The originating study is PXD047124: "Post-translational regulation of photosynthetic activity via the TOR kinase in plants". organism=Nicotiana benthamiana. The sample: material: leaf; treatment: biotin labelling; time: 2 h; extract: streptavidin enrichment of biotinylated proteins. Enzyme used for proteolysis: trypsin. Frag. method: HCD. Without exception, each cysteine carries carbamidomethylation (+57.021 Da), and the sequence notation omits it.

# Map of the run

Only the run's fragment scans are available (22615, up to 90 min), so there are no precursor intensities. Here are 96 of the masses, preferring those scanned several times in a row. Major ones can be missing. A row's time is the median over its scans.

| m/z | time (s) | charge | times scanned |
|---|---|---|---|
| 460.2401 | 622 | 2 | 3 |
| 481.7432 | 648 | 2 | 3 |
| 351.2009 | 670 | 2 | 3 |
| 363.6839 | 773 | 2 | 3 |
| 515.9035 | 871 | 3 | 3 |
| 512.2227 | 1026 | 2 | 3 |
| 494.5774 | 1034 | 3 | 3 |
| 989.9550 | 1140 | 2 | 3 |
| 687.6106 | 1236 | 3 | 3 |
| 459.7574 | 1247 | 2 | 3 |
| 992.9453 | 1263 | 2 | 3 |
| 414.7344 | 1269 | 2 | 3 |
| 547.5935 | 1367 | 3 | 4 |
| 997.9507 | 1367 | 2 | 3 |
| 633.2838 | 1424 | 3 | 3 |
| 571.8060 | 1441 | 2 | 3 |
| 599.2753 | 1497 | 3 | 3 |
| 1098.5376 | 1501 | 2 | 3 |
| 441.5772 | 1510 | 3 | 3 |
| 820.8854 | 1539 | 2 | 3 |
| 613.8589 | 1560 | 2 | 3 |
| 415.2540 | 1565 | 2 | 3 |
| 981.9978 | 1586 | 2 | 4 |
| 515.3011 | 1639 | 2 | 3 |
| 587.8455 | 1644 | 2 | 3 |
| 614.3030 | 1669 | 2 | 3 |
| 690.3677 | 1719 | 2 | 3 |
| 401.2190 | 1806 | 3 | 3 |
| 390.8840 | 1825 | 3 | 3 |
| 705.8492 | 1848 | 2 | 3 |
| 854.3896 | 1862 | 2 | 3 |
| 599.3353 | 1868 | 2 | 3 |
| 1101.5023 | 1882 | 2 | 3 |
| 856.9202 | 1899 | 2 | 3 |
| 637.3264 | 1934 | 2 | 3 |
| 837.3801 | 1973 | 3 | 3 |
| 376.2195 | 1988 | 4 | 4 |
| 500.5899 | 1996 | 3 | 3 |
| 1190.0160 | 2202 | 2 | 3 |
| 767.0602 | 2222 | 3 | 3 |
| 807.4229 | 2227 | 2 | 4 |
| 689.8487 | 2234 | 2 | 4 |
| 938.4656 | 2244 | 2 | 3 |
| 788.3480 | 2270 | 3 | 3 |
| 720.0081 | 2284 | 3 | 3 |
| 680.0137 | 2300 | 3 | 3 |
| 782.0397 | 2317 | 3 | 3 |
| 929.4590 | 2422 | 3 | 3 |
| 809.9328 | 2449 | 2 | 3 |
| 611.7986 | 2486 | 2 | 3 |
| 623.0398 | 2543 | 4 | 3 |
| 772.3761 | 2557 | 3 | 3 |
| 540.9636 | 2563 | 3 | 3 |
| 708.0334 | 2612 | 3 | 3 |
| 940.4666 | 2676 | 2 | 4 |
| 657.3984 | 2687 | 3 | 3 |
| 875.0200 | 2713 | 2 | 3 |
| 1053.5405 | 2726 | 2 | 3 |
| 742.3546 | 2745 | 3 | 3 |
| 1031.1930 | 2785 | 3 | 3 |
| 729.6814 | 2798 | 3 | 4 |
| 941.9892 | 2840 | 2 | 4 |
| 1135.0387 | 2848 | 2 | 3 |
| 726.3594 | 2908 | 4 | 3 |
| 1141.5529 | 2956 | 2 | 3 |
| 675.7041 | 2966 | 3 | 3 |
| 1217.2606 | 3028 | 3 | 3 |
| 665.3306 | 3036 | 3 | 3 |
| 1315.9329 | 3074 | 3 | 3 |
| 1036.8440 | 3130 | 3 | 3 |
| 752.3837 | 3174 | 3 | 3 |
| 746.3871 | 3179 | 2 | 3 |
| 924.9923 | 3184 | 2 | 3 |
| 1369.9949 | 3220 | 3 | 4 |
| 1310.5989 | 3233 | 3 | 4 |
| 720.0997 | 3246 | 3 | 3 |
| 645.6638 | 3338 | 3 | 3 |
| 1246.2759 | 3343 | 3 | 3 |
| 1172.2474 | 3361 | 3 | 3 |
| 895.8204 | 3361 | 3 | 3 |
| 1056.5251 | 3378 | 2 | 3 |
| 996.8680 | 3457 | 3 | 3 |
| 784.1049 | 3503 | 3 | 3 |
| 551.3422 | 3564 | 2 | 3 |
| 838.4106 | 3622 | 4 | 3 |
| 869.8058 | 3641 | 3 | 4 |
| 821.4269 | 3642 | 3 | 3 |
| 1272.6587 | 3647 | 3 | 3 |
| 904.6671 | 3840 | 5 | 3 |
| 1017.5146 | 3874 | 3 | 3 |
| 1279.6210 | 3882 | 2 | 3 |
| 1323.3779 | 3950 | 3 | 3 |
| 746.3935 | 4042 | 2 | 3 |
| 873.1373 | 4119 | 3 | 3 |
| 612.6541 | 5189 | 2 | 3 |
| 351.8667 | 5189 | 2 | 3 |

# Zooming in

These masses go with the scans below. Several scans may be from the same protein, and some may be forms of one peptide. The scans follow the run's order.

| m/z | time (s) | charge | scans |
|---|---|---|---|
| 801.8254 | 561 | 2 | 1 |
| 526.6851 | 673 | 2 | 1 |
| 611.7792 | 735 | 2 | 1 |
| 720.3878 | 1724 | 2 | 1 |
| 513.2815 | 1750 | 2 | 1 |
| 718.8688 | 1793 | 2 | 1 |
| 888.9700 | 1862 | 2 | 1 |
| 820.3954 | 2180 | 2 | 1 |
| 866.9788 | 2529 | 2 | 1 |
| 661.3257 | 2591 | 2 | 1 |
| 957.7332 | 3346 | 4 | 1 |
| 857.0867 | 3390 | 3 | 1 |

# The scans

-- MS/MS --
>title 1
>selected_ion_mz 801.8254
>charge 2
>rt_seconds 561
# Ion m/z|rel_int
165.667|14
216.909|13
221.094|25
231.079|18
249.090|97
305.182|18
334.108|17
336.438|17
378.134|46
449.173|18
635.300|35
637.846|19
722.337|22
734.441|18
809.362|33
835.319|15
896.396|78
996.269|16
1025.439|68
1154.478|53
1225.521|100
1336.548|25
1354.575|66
Best candidate: M(ox)TEAEESSSGSGEASK [confident, 99%]
Source protein: Ubiquitin carboxyl-terminal hydrolase (LOC104226433, A0A1U7WPX5, Nicotiana sylvestris)
Labelled peaks: y3+ = 305.182; y7+ = 635.300; y8+ = 722.337; y9+ = 809.362; y10+ = 896.396; y11+ = 1025.439; y12+ = 1154.478; y13+ = 1225.521; y14+ = 1354.575; b2+ = 249.090; b3+ = 378.134; b4+ = 449.173; y14-H2O+ = 1336.548; b2-H2O+ = 231.079; a2+ = 221.094

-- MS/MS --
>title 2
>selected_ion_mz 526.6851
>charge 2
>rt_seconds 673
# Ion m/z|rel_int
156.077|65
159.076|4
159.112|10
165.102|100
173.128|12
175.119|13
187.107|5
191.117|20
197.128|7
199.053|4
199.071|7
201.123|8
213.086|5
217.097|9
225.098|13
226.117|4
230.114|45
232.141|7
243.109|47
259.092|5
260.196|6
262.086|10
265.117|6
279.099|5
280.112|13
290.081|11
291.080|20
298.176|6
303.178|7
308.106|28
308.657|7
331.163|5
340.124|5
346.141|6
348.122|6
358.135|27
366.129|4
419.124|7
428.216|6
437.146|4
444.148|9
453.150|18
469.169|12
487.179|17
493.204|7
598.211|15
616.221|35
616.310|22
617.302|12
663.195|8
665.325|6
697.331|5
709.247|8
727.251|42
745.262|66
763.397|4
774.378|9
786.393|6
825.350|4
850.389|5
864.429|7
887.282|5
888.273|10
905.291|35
Best candidate: FCEEEDSH [confident, 99%]
Source protein: Glycine cleavage system H protein (LOC104248742, A0A1U7YX88, Nicotiana sylvestris)
Labelled peaks: y1+ = 156.077; y2+ = 243.109; y3+ = 358.135; y4+ = 487.179; y5+ = 616.221; y6+ = 745.262; y7+ = 905.291; y7++ = 453.150; b2+ = 308.106; b3+ = 437.146; y2-H2O+ = 225.098; y3-H2O+ = 340.124; y4-H2O+ = 469.169; y5-H2O+ = 598.211; y6-H2O+ = 727.251; y7-H2O+ = 887.282; y7-H2O++ = 444.148; a2+ = 280.112; int EE = 259.092; int CE-CO = 262.086; int CE = 290.081; int CEE = 419.124

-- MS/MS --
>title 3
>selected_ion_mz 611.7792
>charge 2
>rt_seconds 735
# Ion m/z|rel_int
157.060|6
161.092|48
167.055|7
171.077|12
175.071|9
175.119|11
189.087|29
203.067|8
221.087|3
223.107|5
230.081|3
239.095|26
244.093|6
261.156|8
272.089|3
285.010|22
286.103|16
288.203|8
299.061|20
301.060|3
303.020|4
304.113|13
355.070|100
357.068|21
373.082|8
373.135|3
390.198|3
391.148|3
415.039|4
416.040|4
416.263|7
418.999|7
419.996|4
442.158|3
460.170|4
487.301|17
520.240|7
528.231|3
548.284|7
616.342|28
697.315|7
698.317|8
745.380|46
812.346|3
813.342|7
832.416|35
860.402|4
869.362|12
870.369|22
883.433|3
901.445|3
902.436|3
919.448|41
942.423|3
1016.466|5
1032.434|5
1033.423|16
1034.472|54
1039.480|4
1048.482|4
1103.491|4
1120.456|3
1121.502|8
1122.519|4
Best candidate: TSDSSEEAQLR [leaning, 75%]; alternatively anything else [doubtful, 25%]
Labelled peaks: y1+ = 175.119; y2+ = 288.203; y3+ = 416.263; y4+ = 487.301; y5+ = 616.342; y6+ = 745.380; y7+ = 832.416; y8+ = 919.448; y9+ = 1034.472; y10+ = 1121.502; b2+ = 189.087; b3+ = 304.113; b4+ = 391.148; y8-H2O+ = 901.445; y8-NH3+ = 902.436; y9-H2O+ = 1016.466; y10-H2O+ = 1103.491; b2-H2O+ = 171.077; b3-H2O+ = 286.103; b4-H2O+ = 373.135; b5-H2O+ = 460.170; a2+ = 161.092; int SS-H2O = 157.060; int SS = 175.071; int SD = 203.067

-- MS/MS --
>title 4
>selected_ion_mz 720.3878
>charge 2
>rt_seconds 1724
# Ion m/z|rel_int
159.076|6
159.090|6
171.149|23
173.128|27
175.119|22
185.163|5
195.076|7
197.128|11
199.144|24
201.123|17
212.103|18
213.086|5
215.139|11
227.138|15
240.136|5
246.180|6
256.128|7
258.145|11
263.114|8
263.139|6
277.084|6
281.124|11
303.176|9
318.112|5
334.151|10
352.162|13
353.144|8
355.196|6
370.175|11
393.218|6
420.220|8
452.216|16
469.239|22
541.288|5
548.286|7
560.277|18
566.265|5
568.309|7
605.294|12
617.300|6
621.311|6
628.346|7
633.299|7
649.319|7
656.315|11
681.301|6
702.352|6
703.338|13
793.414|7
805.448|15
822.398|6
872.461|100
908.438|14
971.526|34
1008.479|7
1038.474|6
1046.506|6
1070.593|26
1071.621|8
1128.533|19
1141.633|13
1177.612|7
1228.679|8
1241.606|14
Best candidate: NPSAVVPFPVEQR [confident, 99%]
Source protein: Dolichyl-diphosphooligosaccharide--protein glycosyltransferase subunit 1 (LOC104211977, A0A1U7UTQ5, Nicotiana sylvestris)
Labelled peaks: y1+ = 175.119; y2+ = 303.176; y5+ = 628.346; y7+ = 872.461; y8+ = 971.526; y9+ = 1070.593; y10+ = 1141.633; y11+ = 1228.679; b2+ = 212.103; b4+ = 370.175; b5+ = 469.239; b6+ = 568.309; b2-NH3+ = 195.076; b3-H2O+ = 281.124; b4-H2O+ = 352.162; b4-NH3+ = 353.144; b5-NH3+ = 452.216; int SA = 159.076; int VV-CO = 171.149; int VP = 197.128; int VV = 199.144; int SAV-H2O = 240.136; int PSA = 256.128; int SAV = 258.145; int PSAV = 355.196

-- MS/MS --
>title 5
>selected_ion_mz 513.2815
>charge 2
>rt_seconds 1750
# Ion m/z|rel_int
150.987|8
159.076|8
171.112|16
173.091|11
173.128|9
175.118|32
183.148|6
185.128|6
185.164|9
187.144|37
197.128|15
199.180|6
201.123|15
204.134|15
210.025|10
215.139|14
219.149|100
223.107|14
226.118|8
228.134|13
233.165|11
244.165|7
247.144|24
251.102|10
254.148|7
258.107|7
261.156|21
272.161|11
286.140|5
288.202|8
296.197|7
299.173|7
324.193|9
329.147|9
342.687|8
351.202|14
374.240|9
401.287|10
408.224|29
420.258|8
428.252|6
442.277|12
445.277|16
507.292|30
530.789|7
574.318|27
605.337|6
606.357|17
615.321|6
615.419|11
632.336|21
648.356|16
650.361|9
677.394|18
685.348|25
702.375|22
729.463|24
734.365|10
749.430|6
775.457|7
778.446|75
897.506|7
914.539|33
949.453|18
Best candidate: (pyro)-QLVQEALNK [fairly confident, 90%]
Source protein: Patellin-3-like (LOC104224248, A0A1U7W6C0, Nicotiana sylvestris)
Labelled peaks: y2+ = 261.156; y3+ = 374.240; y4+ = 445.277; y5+ = 574.318; y6+ = 702.375; y8+ = 914.539; b3+ = 324.193; y4-NH3+ = 428.252; y6-NH3+ = 685.348; y6-H2O++ = 342.687; y8-NH3+ = 897.506; a2+ = 197.128; a3+ = 296.197; int ALN = 299.173; int QEA = 329.147
Looks chimeric with: FVTAVVGFGK/2 at m/z 512.80, with y2+ = 204.134; b2+ = 247.144; y3+ = 351.202; y4+ = 408.224; y5+ = 507.292; y6+ = 606.357; y7+ = 677.394; y8+ = 778.446

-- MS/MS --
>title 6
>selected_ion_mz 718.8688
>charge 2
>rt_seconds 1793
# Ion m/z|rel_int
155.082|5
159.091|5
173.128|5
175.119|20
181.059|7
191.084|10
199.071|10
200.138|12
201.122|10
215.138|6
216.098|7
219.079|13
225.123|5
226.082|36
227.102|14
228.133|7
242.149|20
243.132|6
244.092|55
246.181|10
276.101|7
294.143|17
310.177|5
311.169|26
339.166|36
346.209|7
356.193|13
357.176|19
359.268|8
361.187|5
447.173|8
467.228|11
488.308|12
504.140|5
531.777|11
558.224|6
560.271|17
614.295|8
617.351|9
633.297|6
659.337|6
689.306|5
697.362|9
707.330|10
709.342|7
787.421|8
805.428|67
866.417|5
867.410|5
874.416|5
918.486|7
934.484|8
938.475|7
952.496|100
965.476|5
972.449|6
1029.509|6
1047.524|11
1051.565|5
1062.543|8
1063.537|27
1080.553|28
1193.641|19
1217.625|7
Best candidate: ENLQFSTEELVK [confident, 99%]
Source protein: peptidylprolyl isomerase (LOC107761526, A0A1S3X5W6, Nicotiana tabacum)
Labelled peaks: y2+ = 246.181; y3+ = 359.268; y4+ = 488.308; y5+ = 617.351; y7+ = 805.428; y8+ = 952.496; y9+ = 1080.553; y10+ = 1193.641; b2+ = 244.092; b3+ = 357.176; y7-H2O+ = 787.421; y8-H2O+ = 934.484; y9-H2O+ = 1062.543; y9-NH3+ = 1063.537; y9-H2O++ = 531.777; b2-H2O+ = 226.082; b3-H2O+ = 339.166; b4-H2O+ = 467.228; b5-H2O+ = 614.295; a2+ = 216.098; int NL-CO = 200.138; int EL-CO = 215.138; int EL-H2O = 225.123; int NL = 228.133; int LQ = 242.149; int EL = 243.132; int NLQ = 356.193; int STEE = 447.173

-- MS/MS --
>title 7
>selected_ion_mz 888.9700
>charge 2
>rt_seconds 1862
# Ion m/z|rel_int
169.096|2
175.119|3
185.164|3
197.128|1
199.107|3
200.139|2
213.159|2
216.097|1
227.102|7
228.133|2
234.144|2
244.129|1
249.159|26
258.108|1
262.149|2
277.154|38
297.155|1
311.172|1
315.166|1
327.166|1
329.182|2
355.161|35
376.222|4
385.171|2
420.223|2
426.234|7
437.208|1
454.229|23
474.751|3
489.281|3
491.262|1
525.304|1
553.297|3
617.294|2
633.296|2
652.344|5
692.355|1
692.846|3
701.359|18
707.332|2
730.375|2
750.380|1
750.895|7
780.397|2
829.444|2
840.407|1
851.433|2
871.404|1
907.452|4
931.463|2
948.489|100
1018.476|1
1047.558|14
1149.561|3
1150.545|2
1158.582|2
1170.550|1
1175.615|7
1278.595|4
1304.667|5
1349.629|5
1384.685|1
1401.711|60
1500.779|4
Best candidate: YIVPEQVPAQYGGLSR [confident, 99%]
Source protein: Patellin-3-like (LOC104224248, A0A1U7W6C0, Nicotiana sylvestris)
Labelled peaks: y1+ = 175.119; y2+ = 262.149; y5+ = 489.281; y6+ = 652.344; y7+ = 780.397; y8+ = 851.433; y9+ = 948.489; y9++ = 474.751; y10+ = 1047.558; y11+ = 1175.615; y12+ = 1304.667; y13+ = 1401.711; y13++ = 701.359; y14+ = 1500.779; y14++ = 750.895; b2+ = 277.154; b3+ = 376.222; b6+ = 730.375; b7+ = 829.444; y9-NH3+ = 931.463; y11-NH3+ = 1158.582; y13-H2O++ = 692.355; y13-NH3++ = 692.846; b13-H2O+ = 1384.685; a2+ = 249.159; int PA = 169.096; int IV-CO = 185.164; int VP = 197.128; int PE-CO = 199.107; int QV-CO = 200.139; int IV = 213.159; int PE = 227.102; int QV = 228.133; int EQ = 258.108; int PAQ = 297.155; int PEQ = 355.161; int VPEQ = 454.229
Looks chimeric with: VSAGLAENQSLSEAWSK/2 at m/z 888.94, with y2+ = 234.144; b4+ = 315.166; y3+ = 420.223; y4+ = 491.262; y6+ = 707.332; y8+ = 907.452; y11+ = 1278.595; y12+ = 1349.629

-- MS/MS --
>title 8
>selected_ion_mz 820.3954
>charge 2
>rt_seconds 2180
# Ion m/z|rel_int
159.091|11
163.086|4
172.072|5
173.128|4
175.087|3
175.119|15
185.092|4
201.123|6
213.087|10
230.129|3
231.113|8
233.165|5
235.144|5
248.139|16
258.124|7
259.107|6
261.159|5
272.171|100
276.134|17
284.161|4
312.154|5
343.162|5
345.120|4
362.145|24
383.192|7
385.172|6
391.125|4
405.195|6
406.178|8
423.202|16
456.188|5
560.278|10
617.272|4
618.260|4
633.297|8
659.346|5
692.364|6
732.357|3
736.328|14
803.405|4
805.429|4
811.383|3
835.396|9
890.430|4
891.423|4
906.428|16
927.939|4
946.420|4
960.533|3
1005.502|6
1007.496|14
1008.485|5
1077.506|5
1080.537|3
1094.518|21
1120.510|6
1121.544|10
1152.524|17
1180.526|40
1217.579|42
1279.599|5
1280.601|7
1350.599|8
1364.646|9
Best candidate: QFFPDVAVGYEDPR [confident, 99%]
Source protein: Spermidine synthase (O48660, Nicotiana sylvestris)
Labelled peaks: y1+ = 175.119; y2+ = 272.171; y6+ = 736.328; y7+ = 835.396; y8+ = 906.428; y9+ = 1005.502; y11+ = 1217.579; y12+ = 1364.646; b2+ = 276.134; b3+ = 423.202; b2-H2O+ = 258.124; b2-NH3+ = 259.107; b3-H2O+ = 405.195; b3-NH3+ = 406.178; b5-H2O+ = 617.272; b5-NH3+ = 618.260; b12-H2O+ = 1350.599; a2+ = 248.139; precursor-H2O++ = 811.383; int PD-CO = 185.092; int PD = 213.087; int PDV = 312.154; int PDVA = 383.192

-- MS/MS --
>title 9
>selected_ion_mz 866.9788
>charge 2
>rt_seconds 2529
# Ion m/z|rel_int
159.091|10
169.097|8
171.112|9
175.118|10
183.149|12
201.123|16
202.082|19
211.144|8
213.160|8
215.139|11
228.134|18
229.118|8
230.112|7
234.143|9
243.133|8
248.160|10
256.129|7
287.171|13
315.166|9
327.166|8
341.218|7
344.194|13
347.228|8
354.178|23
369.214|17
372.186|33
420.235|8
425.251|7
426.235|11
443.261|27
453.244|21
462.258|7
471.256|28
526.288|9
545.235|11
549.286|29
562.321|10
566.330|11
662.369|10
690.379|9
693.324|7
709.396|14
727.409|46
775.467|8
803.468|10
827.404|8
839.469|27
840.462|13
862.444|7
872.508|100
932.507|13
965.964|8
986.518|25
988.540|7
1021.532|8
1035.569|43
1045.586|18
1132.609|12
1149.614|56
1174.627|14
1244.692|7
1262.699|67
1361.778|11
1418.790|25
Best candidate: SGGLGVLNYPLISDVTK [leaning, 75%]; alternatively anything else [doubtful, 25%]
Labelled peaks: y2+ = 248.160; y3+ = 347.228; y4+ = 462.258; y5+ = 549.286; y6+ = 662.369; y8+ = 872.508; y9+ = 1035.569; y10+ = 1149.614; y11+ = 1262.699; y12+ = 1361.778; y13+ = 1418.790; b3+ = 202.082; b4+ = 315.166; b5+ = 372.186; b6+ = 471.256; y11-H2O+ = 1244.692; b5-H2O+ = 354.178; b6-H2O+ = 453.244; b7-H2O+ = 566.330; a4+ = 287.171; a5+ = 344.194; a6+ = 443.261; int GL = 171.112; int PL-CO = 183.149; int IS = 201.123; int PL = 211.144; int VL = 213.160; int LN = 228.134; int PLISD = 526.288

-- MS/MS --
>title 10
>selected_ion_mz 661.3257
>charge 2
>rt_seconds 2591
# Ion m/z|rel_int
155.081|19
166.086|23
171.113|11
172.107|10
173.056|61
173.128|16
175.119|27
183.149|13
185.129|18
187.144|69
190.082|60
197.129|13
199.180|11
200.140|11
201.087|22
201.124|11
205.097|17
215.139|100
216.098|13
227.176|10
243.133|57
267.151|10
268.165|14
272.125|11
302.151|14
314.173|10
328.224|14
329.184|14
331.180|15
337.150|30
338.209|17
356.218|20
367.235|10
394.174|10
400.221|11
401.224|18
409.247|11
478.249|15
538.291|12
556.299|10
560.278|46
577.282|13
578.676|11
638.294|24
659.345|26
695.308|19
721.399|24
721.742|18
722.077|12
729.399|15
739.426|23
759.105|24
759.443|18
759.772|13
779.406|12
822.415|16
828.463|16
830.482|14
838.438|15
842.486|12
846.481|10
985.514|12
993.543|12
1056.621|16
Best candidate: ELLAEAGPGFFGN [confident, 99%]
Source protein: Porphobilinogen deaminase, chloroplastic (LOC104239258, A0A1U7XYW1, Nicotiana sylvestris)
Labelled peaks: y2+ = 190.082; y3+ = 337.150; y6+ = 638.294; y7+ = 695.308; b2+ = 243.133; b3+ = 356.218; b5+ = 556.299; b9+ = 838.438; b10+ = 985.514; y2-NH3+ = 173.056; b3-H2O+ = 338.209; b4-H2O+ = 409.247; b5-H2O+ = 538.291; a2+ = 215.139; a3+ = 328.224; int AEA = 272.125; int PGF = 302.151; int LAE = 314.173

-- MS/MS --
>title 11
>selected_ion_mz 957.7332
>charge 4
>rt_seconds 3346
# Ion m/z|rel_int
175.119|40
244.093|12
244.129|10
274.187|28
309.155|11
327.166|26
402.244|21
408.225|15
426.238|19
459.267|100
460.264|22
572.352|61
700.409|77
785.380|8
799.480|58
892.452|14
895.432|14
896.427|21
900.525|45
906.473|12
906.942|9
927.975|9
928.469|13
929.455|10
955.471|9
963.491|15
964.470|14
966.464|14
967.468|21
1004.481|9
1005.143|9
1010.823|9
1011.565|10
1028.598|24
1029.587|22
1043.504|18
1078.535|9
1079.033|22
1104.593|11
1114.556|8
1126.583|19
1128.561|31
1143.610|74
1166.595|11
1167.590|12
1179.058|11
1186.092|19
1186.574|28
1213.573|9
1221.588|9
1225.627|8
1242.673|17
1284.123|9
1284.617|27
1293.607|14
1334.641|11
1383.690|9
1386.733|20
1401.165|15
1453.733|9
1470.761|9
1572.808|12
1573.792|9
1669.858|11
Best candidate: not identified

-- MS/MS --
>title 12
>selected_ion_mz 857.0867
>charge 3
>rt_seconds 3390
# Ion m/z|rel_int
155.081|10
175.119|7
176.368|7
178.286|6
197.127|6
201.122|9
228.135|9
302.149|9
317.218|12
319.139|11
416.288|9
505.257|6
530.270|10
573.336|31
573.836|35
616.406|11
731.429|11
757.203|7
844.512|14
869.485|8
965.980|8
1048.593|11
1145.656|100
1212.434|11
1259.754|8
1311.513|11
Best candidate: GFNFDTEDGDNVLPGFLDSIVGIK [fairly confident, 90%]
Source protein: peptidylprolyl isomerase (LOC107761526, A0A1S3X5W6, Nicotiana tabacum)
Labelled peaks: y3+ = 317.218; y4+ = 416.288; y6+ = 616.406; y7+ = 731.429; y8+ = 844.512; y10+ = 1048.593; y11+ = 1145.656; y11++ = 573.336; b3+ = 319.139; b11+ = 1212.434; b12+ = 1311.513; int PG = 155.081; int SI = 201.122; int PGF = 302.149; y11++ M+1 = 573.836

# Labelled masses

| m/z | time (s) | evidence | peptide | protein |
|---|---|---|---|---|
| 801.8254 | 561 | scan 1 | M(ox)TEAEESSSGSGEASK | Ubiquitin carboxyl-terminal hydrolase (A0A1U7WPX5) |
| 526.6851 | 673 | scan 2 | FCEEEDSH | Glycine cleavage system H protein (A0A1U7YX88) |
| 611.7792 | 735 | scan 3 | TSDSSEEAQLR (uncertain) | - |
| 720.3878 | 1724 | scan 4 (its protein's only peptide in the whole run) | NPSAVVPFPVEQR | Dolichyl-diphosphooligosaccharide--protein glycosyltransferase subunit 1 (A0A1U7UTQ5) (rests on one peptide) |
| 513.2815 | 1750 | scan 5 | (pyro)-QLVQEALNK | Patellin-3-like (A0A1U7W6C0) |
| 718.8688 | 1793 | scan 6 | ENLQFSTEELVK | peptidylprolyl isomerase (A0A1S3X5W6) |
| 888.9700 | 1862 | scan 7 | YIVPEQVPAQYGGLSR | Patellin-3-like (A0A1U7W6C0) |
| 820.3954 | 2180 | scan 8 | QFFPDVAVGYEDPR | Spermidine synthase (O48660) |
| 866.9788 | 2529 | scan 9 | SGGLGVLNYPLISDVTK (uncertain) | - |
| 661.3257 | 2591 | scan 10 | ELLAEAGPGFFGN | Porphobilinogen deaminase, chloroplastic (A0A1U7XYW1) |
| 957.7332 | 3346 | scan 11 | unknown | - |
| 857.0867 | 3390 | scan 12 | GFNFDTEDGDNVLPGFLDSIVGIK | peptidylprolyl isomerase (A0A1S3X5W6) |

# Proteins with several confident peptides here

- Scans 5 and 7: 2 peptides of Patellin-3-like (LOC104224248, A0A1U7W6C0, Nicotiana sylvestris). These scans cover residues 98-106 and 502-517 of its 631 residues.
- Scans 6 and 12: 2 peptides of peptidylprolyl isomerase (LOC107761526, A0A1S3X5W6, Nicotiana tabacum). These scans cover residues 293-316 and 480-491 of its 549 residues.